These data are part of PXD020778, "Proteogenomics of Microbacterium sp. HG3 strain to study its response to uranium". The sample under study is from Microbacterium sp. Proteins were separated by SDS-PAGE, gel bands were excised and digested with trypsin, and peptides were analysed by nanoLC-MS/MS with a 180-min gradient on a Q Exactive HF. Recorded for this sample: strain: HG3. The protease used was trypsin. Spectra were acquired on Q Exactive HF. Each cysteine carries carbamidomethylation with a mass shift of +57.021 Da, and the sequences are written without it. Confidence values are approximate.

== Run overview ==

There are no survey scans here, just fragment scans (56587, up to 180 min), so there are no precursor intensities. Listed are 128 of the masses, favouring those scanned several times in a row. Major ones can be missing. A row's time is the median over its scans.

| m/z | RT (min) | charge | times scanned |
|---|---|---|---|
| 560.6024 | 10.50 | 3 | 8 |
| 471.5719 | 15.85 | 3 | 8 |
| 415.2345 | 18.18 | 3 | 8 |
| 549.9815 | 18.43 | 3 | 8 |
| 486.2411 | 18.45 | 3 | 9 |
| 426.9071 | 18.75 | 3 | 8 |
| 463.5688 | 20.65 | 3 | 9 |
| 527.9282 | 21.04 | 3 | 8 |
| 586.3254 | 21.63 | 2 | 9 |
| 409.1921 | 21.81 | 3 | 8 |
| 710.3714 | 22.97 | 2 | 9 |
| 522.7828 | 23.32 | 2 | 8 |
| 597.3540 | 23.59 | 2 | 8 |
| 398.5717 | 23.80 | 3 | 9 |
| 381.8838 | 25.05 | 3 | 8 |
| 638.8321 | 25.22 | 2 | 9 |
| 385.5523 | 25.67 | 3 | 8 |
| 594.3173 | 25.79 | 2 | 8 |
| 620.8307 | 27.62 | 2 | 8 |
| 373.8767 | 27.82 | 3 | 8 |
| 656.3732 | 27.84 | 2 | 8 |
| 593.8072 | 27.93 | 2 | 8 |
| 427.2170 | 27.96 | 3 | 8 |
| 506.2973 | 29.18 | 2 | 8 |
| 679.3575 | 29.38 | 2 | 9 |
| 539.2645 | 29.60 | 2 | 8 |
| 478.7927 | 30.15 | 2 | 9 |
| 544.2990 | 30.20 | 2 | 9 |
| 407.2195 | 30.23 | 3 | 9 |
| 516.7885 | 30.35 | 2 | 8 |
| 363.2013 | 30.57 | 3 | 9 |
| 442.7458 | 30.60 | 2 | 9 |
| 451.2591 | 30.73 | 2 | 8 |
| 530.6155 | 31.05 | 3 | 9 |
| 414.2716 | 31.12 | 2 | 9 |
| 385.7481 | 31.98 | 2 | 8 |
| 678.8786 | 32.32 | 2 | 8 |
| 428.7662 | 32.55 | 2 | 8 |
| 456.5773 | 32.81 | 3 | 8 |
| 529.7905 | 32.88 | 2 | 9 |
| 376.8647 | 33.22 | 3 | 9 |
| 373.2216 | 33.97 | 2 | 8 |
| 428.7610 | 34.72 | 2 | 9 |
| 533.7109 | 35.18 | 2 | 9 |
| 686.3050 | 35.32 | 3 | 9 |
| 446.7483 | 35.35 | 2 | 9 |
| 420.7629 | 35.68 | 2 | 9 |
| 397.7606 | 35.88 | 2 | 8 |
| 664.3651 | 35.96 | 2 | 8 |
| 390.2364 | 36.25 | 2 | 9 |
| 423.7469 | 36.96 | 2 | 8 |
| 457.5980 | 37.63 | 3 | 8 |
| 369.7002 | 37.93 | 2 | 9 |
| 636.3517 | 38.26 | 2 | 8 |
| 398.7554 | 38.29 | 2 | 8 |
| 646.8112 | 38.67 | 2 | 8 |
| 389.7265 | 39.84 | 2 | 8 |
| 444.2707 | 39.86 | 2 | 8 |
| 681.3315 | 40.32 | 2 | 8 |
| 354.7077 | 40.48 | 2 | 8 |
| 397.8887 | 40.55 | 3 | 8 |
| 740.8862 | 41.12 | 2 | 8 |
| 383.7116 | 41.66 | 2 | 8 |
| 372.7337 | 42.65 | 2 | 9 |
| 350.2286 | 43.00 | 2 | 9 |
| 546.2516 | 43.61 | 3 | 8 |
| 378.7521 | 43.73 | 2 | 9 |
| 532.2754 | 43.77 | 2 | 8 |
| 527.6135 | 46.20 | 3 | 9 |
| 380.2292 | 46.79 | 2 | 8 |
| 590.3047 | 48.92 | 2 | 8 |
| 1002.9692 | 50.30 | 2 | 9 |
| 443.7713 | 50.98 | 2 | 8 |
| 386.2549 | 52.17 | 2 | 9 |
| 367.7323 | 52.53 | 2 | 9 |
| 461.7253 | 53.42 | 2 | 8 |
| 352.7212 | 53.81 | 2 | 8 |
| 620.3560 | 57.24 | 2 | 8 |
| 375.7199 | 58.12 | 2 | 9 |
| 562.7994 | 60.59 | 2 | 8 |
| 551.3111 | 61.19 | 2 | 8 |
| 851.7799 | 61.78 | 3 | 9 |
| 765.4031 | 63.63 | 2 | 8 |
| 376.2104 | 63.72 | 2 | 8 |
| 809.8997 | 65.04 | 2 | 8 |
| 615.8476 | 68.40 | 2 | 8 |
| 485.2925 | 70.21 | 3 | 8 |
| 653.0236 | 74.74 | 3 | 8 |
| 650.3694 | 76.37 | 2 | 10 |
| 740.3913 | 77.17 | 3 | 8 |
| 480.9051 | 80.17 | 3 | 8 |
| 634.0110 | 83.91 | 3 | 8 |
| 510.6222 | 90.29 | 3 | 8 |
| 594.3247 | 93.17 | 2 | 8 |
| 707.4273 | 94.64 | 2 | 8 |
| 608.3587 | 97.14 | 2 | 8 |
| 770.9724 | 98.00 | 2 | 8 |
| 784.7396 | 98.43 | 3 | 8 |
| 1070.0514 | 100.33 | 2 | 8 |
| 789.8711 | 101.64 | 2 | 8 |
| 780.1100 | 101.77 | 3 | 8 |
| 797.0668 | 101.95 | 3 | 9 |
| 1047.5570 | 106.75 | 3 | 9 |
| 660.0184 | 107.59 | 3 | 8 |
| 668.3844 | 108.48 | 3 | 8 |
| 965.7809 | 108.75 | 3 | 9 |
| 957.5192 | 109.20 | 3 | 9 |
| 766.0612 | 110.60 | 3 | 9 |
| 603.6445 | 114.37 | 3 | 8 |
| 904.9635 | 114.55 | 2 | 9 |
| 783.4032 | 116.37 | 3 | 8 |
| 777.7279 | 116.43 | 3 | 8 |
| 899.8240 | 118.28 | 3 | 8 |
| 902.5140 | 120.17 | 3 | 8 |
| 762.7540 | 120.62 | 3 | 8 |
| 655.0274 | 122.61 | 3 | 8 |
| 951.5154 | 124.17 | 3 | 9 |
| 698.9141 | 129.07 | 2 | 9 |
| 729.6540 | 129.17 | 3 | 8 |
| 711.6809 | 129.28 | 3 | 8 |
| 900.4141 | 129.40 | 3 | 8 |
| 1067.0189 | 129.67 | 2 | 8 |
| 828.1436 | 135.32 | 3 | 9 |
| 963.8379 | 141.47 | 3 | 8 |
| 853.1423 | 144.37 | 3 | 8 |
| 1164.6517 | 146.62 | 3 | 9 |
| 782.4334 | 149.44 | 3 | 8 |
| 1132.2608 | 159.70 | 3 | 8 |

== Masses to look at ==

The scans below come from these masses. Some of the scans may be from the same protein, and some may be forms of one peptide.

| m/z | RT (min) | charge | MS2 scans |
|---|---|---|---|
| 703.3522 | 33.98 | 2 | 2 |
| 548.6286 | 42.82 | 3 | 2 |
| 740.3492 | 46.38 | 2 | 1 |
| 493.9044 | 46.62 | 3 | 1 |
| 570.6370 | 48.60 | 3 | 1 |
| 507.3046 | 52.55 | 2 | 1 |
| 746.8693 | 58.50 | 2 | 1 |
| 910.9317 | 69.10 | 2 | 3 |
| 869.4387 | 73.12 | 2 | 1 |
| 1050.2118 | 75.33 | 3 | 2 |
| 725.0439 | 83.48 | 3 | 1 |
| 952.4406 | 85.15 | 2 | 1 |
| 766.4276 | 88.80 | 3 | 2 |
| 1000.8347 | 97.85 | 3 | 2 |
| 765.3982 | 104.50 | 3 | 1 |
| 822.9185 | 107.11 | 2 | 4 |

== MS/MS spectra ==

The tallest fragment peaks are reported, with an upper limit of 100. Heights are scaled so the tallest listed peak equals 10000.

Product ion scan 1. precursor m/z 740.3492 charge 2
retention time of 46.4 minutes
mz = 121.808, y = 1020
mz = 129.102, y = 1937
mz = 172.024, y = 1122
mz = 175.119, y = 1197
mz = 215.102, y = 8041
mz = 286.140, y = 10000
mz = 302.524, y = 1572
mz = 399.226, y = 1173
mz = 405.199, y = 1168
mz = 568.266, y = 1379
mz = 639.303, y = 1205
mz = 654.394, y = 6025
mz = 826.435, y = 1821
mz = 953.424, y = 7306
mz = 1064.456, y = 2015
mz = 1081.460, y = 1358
Interpretation: VDALQGAADAYEEK [confident]
Labelled peaks: 286.140 is b3; 215.102 is b2; 953.424 is y9; 1064.456 is y10-17; 129.102 is y1-18; 568.266 is y4; 1081.460 is y10; 639.303 is y5; 399.226 is b4; 405.199 is y3

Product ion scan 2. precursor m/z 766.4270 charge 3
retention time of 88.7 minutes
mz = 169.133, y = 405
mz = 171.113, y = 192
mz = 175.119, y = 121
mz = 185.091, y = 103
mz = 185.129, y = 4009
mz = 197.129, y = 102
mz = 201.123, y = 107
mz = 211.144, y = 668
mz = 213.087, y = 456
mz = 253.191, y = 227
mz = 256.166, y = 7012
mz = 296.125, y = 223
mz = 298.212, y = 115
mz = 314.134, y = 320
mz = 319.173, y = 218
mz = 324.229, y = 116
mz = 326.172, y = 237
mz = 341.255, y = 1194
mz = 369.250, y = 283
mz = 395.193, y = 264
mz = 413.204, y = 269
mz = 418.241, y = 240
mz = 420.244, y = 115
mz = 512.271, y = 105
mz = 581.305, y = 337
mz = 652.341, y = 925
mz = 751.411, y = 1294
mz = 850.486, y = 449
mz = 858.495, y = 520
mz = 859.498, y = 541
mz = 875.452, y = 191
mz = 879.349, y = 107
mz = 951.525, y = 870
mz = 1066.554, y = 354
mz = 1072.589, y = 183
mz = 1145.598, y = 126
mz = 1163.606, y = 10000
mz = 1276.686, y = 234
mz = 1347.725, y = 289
Interpretation: ALALGESDVSAGELLGARILGAGR at M+1 [possible]; PDLSVLARVRASSSLLGPSESR [unlikely]
Labelled peaks (top candidate): 256.166 is b3; 185.129 is b2; 341.255 is a4; 369.250 is b4; 175.119 is y1; 298.212 is internal LAL

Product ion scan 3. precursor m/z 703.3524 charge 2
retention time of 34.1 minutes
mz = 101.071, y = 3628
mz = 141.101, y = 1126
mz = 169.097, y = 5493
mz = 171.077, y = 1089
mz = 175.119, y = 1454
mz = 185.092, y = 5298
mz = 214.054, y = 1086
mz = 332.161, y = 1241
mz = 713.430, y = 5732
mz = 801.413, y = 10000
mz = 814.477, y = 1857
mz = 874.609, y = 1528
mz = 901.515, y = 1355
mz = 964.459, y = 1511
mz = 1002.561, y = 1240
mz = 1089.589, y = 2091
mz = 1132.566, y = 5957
Interpretation: TTAPAYPEEGTLR [probable]
Labelled peaks: 801.413 is y7; 1132.566 is y10; 169.097 is internal AP; 185.092 is b2-18; 964.459 is y8; 175.119 is y1; 332.161 is internal PAY; 141.101 is internal AP-28

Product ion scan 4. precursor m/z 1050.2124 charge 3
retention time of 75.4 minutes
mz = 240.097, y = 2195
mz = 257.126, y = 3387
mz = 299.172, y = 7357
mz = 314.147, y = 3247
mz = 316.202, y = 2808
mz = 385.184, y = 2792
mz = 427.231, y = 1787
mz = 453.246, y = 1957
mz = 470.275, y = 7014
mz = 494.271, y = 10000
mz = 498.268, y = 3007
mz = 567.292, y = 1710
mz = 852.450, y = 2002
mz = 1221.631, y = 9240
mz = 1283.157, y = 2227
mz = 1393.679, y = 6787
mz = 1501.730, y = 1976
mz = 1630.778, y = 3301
Interpretation: IGQQASPVAHTVRPVVDGDAVPTMLDATFR [possible]
Labelled peaks: 494.271 is y4; 1221.631 is y11; 299.172 is b3; 470.275 is a5; 1393.679 is y13; 257.126 is internal QQ; 314.147 is internal GQQ; 498.268 is b5; 385.184 is internal GQQA; 852.450 is b9; 427.231 is b4; 567.292 is b6-18

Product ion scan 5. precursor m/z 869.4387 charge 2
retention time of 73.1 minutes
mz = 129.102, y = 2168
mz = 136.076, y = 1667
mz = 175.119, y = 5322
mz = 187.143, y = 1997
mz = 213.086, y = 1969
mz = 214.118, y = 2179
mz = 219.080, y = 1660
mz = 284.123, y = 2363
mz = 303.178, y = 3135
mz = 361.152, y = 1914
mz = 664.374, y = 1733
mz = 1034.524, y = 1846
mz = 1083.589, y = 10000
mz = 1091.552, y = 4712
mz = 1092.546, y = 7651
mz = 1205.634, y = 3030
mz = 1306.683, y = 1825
Interpretation: AAAM[Oxidation]ATLGFAGVEIDGAR at M+1 [probable]
Labelled peaks: 1092.546 is y11 iso1; 175.119 is y1; 1091.552 is y11; 303.178 is y3; 214.118 is b3; 361.152 is b4; 1034.524 is y10

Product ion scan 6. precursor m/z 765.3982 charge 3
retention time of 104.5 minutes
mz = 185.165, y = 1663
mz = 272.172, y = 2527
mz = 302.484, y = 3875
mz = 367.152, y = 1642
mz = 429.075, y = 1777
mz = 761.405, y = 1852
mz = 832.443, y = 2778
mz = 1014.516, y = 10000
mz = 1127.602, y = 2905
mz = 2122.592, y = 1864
Interpretation: AADLRDTSLAIYTAAATIAEEK [possible]
Labelled peaks: 1014.516 is b10; 1127.602 is b11; 832.443 is y8; 761.405 is y7

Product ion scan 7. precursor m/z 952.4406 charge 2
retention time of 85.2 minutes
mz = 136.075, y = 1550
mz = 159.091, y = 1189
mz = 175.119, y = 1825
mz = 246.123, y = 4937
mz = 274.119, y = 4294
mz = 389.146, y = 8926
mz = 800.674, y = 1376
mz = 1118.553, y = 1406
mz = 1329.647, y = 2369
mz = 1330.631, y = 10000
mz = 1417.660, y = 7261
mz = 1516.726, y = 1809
Interpretation: SWDVSPDSTEYTFTLR [probable]
Labelled peaks: 389.146 is b3; 246.123 is a2; 274.119 is b2; 1329.647 is y11; 175.119 is y1; 136.075 is imm(Y); 159.091 is imm(W)

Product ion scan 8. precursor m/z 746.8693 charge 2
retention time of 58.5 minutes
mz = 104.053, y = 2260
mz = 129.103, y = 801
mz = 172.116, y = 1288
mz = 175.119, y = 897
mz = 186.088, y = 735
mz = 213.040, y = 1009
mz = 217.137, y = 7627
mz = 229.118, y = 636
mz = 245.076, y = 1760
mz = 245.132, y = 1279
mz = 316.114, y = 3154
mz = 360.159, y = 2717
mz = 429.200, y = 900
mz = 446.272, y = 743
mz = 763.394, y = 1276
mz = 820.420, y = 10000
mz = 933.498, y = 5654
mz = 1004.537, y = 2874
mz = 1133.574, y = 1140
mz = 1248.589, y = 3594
Interpretation: MLDEALGSTEGLTR [confident]
Labelled peaks: 820.420 is y8; 217.137 is a2; 933.498 is y9; 316.114 is internal DEA; 1004.537 is y10; 360.159 is b3; 104.053 is imm(M); 245.076 is internal DE; 245.132 is b2; 763.394 is y7; 1133.574 is y11; 429.200 is internal LDEA; 175.119 is y1; 446.272 is y4; 229.118 is internal LD

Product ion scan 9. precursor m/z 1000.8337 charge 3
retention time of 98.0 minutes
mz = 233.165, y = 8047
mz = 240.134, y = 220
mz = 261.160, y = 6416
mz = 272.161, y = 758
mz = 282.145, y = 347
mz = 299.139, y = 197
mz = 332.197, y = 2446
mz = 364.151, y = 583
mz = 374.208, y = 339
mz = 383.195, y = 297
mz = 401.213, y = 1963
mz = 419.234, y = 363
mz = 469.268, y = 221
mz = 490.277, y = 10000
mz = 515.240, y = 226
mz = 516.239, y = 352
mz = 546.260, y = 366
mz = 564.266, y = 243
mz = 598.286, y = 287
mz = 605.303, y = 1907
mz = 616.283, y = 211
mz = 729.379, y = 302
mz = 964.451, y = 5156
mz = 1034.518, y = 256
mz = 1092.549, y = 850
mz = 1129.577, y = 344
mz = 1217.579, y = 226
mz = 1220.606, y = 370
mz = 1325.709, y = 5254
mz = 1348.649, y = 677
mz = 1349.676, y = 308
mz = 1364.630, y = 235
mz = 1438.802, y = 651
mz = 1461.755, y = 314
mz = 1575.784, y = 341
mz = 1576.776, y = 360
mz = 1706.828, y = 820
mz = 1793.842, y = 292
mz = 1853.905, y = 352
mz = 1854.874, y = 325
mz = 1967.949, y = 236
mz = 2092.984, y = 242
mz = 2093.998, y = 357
Interpretation: FLASPTTGSATLFMNLQQKPFDDPAFR [confident]
Labelled peaks: 490.277 is y4; 233.165 is a2; 261.160 is b2; 964.451 is y8; 332.197 is b3; 401.213 is b4-18; 605.303 is y5; 1092.549 is y9; 1706.828 is y14; 272.161 is internal LAS; 1348.649 is y11; 1220.606 is y10; 419.234 is b4; 1576.776 is y13 iso1; 1853.905 is y15; 1129.577 is b12-18; 1575.784 is y13; 1461.755 is y12; 1034.518 is b11

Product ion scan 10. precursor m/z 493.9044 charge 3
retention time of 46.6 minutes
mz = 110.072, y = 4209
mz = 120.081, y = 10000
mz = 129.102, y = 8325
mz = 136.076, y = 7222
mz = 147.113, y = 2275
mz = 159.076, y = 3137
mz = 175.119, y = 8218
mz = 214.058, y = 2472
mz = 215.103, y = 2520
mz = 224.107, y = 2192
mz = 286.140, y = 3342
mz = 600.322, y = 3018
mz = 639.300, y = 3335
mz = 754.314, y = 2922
Same neutral mass as scan 1, at another charge and at about the same time. Shared peaks include scan 1's b2, b3 and y5.
Interpretation: VDALQGAADAYEEK [probable]
Labelled peaks: 129.102 is y1-18; 136.076 is imm(Y); 286.140 is b3; 639.300 is y5; 215.103 is b2; 147.113 is y1

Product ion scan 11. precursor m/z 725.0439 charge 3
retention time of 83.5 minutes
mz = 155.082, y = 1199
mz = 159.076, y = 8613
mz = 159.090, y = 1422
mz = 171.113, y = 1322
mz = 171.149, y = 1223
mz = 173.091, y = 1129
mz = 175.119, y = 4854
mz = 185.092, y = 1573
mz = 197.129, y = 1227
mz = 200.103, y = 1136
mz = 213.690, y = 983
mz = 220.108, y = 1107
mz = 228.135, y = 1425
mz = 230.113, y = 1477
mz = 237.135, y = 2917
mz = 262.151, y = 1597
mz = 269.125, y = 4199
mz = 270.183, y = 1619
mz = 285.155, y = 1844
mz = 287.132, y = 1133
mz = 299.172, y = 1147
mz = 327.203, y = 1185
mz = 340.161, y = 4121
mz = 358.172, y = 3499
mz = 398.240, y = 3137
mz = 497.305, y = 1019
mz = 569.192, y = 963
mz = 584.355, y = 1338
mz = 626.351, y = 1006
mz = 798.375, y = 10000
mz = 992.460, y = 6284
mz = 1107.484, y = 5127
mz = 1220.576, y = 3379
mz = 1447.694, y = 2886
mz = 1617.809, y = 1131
Interpretation: SAAGAVVAVNLLDGHPFEYSR [probable]
Labelled peaks: 798.375 is y6; 159.076 is b2; 992.460 is y8; 1107.484 is y9; 175.119 is y1; 269.125 is b4-18; 340.161 is b5-18; 358.172 is b5; 1220.576 is y10; 398.240 is internal AVNL; 1447.694 is y12; 285.155 is internal AVN; 270.183 is internal AVV; 262.151 is y2; 230.113 is b3; 228.135 is internal NL; 171.113 is internal AV; 327.203 is internal VNL; 299.172 is internal AGAV; 200.103 is internal AAG; 287.132 is b4; 1617.809 is y14

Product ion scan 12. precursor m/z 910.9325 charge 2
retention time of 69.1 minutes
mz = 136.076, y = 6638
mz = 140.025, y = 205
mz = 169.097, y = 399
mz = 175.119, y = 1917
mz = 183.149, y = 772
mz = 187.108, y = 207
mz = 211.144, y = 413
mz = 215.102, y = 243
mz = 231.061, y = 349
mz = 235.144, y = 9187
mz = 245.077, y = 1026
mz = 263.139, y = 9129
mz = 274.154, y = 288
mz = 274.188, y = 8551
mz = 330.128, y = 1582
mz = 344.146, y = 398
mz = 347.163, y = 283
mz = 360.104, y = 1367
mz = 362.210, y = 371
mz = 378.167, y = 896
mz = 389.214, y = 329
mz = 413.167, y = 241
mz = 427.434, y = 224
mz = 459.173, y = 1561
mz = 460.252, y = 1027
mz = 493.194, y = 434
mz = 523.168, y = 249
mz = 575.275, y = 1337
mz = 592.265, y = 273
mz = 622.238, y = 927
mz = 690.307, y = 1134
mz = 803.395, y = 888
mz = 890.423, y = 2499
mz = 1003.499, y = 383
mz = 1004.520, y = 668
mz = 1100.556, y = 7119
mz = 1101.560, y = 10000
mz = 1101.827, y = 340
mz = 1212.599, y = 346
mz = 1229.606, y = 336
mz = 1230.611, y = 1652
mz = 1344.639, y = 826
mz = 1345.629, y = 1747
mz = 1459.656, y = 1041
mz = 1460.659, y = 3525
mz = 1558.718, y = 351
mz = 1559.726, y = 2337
Interpretation: VYVDDEPISLDDADVR [confident]
Labelled peaks: 235.144 is a2; 263.139 is b2; 274.188 is y2; 1100.556 is y10; 136.076 is imm(Y); 890.423 is y8; 175.119 is y1; 330.128 is internal VDD; 459.173 is internal VDDE; 360.104 is internal DDE; 575.275 is y5; 690.307 is y6; 1459.656 is y13; 460.252 is y4; 245.077 is internal DE; 378.167 is internal YVD; 803.395 is y7; 1344.639 is y12; 183.149 is internal PI-28; 493.194 is internal YVDD; 211.144 is internal PI; 344.146 is internal LDD; 1003.499 is y9; 362.210 is b3; 1558.718 is y14; 231.061 is internal DD; 1229.606 is y11; 389.214 is y3; 592.265 is b5; 215.102 is internal VD; 187.108 is internal VD-28

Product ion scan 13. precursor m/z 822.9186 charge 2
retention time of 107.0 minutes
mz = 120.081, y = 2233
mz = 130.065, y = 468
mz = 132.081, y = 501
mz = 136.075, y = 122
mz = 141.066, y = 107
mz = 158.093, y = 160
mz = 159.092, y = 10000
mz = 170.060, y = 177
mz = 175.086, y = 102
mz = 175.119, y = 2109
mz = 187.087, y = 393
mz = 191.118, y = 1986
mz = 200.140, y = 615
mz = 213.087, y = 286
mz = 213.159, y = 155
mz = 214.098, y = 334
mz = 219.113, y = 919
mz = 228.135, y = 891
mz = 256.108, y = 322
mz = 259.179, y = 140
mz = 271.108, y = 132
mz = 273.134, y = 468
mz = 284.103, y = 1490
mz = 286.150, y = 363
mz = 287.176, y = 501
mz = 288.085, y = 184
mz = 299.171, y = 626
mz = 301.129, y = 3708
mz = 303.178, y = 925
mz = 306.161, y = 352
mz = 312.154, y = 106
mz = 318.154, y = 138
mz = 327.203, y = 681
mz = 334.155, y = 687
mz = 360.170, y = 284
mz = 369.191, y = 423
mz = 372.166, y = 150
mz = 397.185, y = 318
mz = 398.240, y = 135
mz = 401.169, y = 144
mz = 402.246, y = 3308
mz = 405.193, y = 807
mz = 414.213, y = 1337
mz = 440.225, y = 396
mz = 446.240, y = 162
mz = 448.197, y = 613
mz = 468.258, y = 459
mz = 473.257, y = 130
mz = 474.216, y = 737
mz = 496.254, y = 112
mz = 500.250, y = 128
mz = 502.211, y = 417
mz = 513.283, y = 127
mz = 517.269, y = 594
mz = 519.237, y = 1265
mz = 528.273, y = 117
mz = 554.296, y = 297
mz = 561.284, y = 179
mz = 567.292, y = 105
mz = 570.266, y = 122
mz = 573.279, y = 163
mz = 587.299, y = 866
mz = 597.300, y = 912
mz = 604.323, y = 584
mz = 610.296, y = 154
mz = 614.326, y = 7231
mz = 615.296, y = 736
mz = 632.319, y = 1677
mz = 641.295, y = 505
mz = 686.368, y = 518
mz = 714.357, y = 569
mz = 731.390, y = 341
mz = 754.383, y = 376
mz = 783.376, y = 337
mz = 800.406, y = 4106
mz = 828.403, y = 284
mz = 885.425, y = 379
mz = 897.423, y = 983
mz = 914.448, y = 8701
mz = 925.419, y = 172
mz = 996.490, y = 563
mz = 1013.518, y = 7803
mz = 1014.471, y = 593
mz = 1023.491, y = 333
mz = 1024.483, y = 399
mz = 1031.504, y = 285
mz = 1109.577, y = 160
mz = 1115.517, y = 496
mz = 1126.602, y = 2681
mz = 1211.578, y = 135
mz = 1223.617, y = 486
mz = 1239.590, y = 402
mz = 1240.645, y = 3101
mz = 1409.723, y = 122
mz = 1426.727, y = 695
Interpretation: AFWNLVNWPDVQR [confident]
Labelled peaks: 159.092 is imm(W); 914.448 is y7; 1013.518 is y8; 614.326 is y5; 800.406 is y6; 301.129 is internal WN; 402.246 is y3; 1240.645 is y10; 1126.602 is y9; 120.081 is imm(F); 175.119 is y1; 191.118 is a2; 632.319 is b5; 414.213 is internal WNL; 519.237 is b4; 897.423 is y7-17; 303.178 is y2; 219.113 is b2; 597.300 is y5-17; 228.135 is internal NL; 405.193 is b3; 615.296 is b5-17; 1426.727 is y11; 334.155 is internal FW; 327.203 is internal NLV; 200.140 is internal NL-28; 448.197 is internal FWN; 517.269 is y4; 604.323 is a5; 714.357 is b6-17; 996.490 is y8-17; 1223.617 is y10-17; 273.134 is internal WN-28; 502.211 is b4-17; 286.150 is y2-17; 306.161 is internal FW-28; 731.390 is b6; 783.376 is y6-17; 213.087 is internal PD; 1031.504 is b8; 828.403 is b7-17; 561.284 is internal FWNL; 158.093 is y1-17; 1109.577 is y9-17; 213.159 is internal LV; 500.250 is y4-17; 513.283 is internal WNLV; 312.154 is internal PDV

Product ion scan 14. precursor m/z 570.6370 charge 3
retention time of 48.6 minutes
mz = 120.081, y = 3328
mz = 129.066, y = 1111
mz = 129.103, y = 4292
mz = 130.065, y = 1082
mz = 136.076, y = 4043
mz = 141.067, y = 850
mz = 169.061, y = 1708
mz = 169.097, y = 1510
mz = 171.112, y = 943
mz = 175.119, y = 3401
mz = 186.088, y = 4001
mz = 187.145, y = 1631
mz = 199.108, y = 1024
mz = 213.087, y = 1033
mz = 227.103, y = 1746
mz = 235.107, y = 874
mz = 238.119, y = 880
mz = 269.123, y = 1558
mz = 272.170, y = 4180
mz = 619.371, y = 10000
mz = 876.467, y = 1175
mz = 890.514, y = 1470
Interpretation: GQTLYAADGTIPLHPR [probable]
Labelled peaks: 619.371 is y5; 272.170 is y2; 136.076 is imm(Y); 186.088 is b2; 175.119 is y1; 169.061 is b2-17; 269.123 is b3-18; 890.514 is y8; 235.107 is internal YA

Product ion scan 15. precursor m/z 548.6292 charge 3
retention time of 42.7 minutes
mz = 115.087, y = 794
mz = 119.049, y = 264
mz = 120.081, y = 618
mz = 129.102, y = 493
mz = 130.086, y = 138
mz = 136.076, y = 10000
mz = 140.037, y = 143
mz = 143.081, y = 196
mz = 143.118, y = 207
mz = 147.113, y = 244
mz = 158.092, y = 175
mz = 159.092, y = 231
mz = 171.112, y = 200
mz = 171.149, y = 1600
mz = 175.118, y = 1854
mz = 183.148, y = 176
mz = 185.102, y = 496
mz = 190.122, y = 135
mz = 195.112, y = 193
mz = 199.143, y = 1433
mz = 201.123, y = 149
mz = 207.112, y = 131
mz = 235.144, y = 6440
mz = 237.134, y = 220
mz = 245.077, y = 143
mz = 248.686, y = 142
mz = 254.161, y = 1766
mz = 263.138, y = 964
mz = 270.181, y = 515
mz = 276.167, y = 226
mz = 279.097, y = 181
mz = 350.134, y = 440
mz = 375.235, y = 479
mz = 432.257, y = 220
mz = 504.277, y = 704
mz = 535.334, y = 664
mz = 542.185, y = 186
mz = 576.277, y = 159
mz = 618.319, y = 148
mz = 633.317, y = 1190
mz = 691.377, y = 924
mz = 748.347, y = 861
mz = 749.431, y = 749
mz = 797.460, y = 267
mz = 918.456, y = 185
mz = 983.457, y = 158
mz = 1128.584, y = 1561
Interpretation: YVPRPLAVDEEVTR [confident]
Labelled peaks: 136.076 is imm(Y); 235.144 is a2; 175.118 is y1; 254.161 is internal PR; 1128.584 is y10; 633.317 is y5; 263.138 is b2; 691.377 is y12^2+; 748.347 is y6; 504.277 is y4; 535.334 is internal PRPLA; 375.235 is y3; 797.460 is b7; 276.167 is y2; 143.118 is internal AV-28; 171.112 is internal AV; 918.456 is y8; 158.092 is y1-17; 201.123 is internal VT; 245.077 is internal DE

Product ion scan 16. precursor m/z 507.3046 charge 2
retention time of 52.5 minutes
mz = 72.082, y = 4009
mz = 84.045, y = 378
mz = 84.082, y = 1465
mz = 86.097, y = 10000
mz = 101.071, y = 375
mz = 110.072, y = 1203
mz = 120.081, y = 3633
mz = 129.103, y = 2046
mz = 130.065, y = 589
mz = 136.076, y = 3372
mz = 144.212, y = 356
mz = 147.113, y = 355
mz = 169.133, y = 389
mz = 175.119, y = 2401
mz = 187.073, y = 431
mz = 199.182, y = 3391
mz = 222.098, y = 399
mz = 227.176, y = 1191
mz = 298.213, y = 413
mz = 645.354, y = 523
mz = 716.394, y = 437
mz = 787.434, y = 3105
Interpretation: LLAAEVELR [confident]
Labelled peaks: 86.097 is imm(L/I); 72.082 is imm(V); 199.182 is a2; 787.434 is y7; 175.119 is y1; 227.176 is b2; 645.354 is y5; 716.394 is y6; 298.213 is b3; 84.045 is imm(E-18)

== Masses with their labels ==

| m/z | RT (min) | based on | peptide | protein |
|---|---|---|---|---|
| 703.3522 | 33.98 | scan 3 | TTAPAYPEEGTLR | - |
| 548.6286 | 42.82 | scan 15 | YVPRPLAVDEEVTR | - |
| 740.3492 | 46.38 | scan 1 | VDALQGAADAYEEK | - |
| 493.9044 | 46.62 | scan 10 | VDALQGAADAYEEK | - |
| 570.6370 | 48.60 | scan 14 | GQTLYAADGTIPLHPR | - |
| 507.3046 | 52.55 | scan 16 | LLAAEVELR | - |
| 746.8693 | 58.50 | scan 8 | MLDEALGSTEGLTR | Glycosyltransferase 2-like domain-containing protein (A0A4Y4B7K1) |
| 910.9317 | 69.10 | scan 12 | VYVDDEPISLDDADVR | - |
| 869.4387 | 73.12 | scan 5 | AAAM[Oxidation]ATLGFAGVEIDGAR at M+1 | - |
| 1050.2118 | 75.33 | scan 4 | IGQQASPVAHTVRPVVDGDAVPTMLDATFR (uncertain) | - |
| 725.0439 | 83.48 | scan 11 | SAAGAVVAVNLLDGHPFEYSR | - |
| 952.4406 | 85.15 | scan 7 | SWDVSPDSTEYTFTLR | - |
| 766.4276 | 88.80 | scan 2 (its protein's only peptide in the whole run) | ALALGESDVSAGELLGARILGAGR at M+1 (uncertain) | DUF917 domain-containing protein (A0A4Y3QMS3), if the peptide is right (rests on one peptide) |
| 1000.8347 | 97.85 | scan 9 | FLASPTTGSATLFMNLQQKPFDDPAFR | - |
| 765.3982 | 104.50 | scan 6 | AADLRDTSLAIYTAAATIAEEK (uncertain) | - |
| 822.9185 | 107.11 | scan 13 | AFWNLVNWPDVQR | - |